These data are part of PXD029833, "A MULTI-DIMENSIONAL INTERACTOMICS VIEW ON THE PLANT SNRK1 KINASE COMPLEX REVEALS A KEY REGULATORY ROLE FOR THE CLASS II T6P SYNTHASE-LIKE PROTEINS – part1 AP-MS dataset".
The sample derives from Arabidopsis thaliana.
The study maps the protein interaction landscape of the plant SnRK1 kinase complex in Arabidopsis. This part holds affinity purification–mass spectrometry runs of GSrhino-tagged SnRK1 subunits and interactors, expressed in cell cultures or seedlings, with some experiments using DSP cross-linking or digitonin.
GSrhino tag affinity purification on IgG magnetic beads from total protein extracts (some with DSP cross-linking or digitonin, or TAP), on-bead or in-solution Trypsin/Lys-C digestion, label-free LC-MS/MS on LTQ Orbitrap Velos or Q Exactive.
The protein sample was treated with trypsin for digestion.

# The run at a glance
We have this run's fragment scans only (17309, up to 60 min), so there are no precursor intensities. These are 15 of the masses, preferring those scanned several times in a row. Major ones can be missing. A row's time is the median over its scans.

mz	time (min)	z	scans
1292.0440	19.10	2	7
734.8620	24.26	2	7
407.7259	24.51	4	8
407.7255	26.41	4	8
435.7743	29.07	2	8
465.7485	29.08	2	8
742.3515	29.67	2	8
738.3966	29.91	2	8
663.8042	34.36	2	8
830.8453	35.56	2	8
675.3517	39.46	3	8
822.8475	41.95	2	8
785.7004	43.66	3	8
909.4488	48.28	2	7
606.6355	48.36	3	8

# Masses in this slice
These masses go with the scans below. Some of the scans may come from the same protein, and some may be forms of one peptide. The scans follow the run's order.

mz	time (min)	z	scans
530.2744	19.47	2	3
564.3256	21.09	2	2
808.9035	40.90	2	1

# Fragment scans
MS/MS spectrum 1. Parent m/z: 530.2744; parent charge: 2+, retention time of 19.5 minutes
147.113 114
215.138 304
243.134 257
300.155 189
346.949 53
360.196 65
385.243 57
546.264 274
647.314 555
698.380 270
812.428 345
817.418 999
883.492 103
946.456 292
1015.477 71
Ranking:
#1 LEGLTGEGQR (99%)
From: Stearoyl-[acyl-carrier-protein] 9-desaturase 6, chloroplastic (S-ACP-DES6, Q84VY3)
Labelled peaks: y8 817.418, y6 647.314, a2 215.138, y9 946.456, y5 546.264, b2 243.134, b3 300.155, y3 360.196

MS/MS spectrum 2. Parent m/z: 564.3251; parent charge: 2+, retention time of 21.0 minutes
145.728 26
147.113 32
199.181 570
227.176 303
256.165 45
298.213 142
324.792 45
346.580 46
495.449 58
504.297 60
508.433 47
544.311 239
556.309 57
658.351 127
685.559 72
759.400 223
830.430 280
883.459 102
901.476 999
Ranking:
#1 LLAATNPTAQK (99%)
From: Splicing factor 3B subunit 4 (Q8LAF1)
Labelled peaks: y9 901.476, a2 199.181, b2 227.176, y8 830.430, y5 544.311, y7 759.400, b3 298.213, y6 658.351, y9-H2O 883.459, LAA internal 256.165, y1 147.113

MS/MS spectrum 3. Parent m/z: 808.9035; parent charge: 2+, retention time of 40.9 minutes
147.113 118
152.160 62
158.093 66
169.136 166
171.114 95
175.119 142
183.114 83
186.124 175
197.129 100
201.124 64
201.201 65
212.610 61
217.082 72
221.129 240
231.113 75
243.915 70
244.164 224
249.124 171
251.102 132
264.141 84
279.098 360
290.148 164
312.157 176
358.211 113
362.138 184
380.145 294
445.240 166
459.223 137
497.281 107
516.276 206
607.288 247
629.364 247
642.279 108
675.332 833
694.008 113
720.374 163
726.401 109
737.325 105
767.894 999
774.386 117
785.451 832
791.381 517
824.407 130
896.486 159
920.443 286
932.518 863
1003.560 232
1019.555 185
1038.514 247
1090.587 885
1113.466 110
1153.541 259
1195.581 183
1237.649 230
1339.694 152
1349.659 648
Ranking:
#1 YDTFSAFGVIASNPK (99%)
From: Splicing factor 3B subunit 4 (Q8LAF1)
Labelled peaks: y11 1090.587, y9 932.518, y8 785.451, b2 279.098, b3 380.145, y6 629.364, y10 1003.560, y12 1237.649, y2 244.164, y5 516.276, b3-H2O 362.138, y4 445.240, a2 251.102, y1 147.113, y3 358.211

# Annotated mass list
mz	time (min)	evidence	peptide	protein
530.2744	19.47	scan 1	LEGLTGEGQR	S-ACP-DES6
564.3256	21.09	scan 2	LLAATNPTAQK	Splicing factor 3B subunit 4 (Q8LAF1)
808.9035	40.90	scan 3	YDTFSAFGVIASNPK	Splicing factor 3B subunit 4 (Q8LAF1)

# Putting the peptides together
- Scans 2 and 3: 2 peptides of Splicing factor 3B subunit 4 (Q8LAF1). These scans cover residues 129-143 and 206-216 of its 363 residues.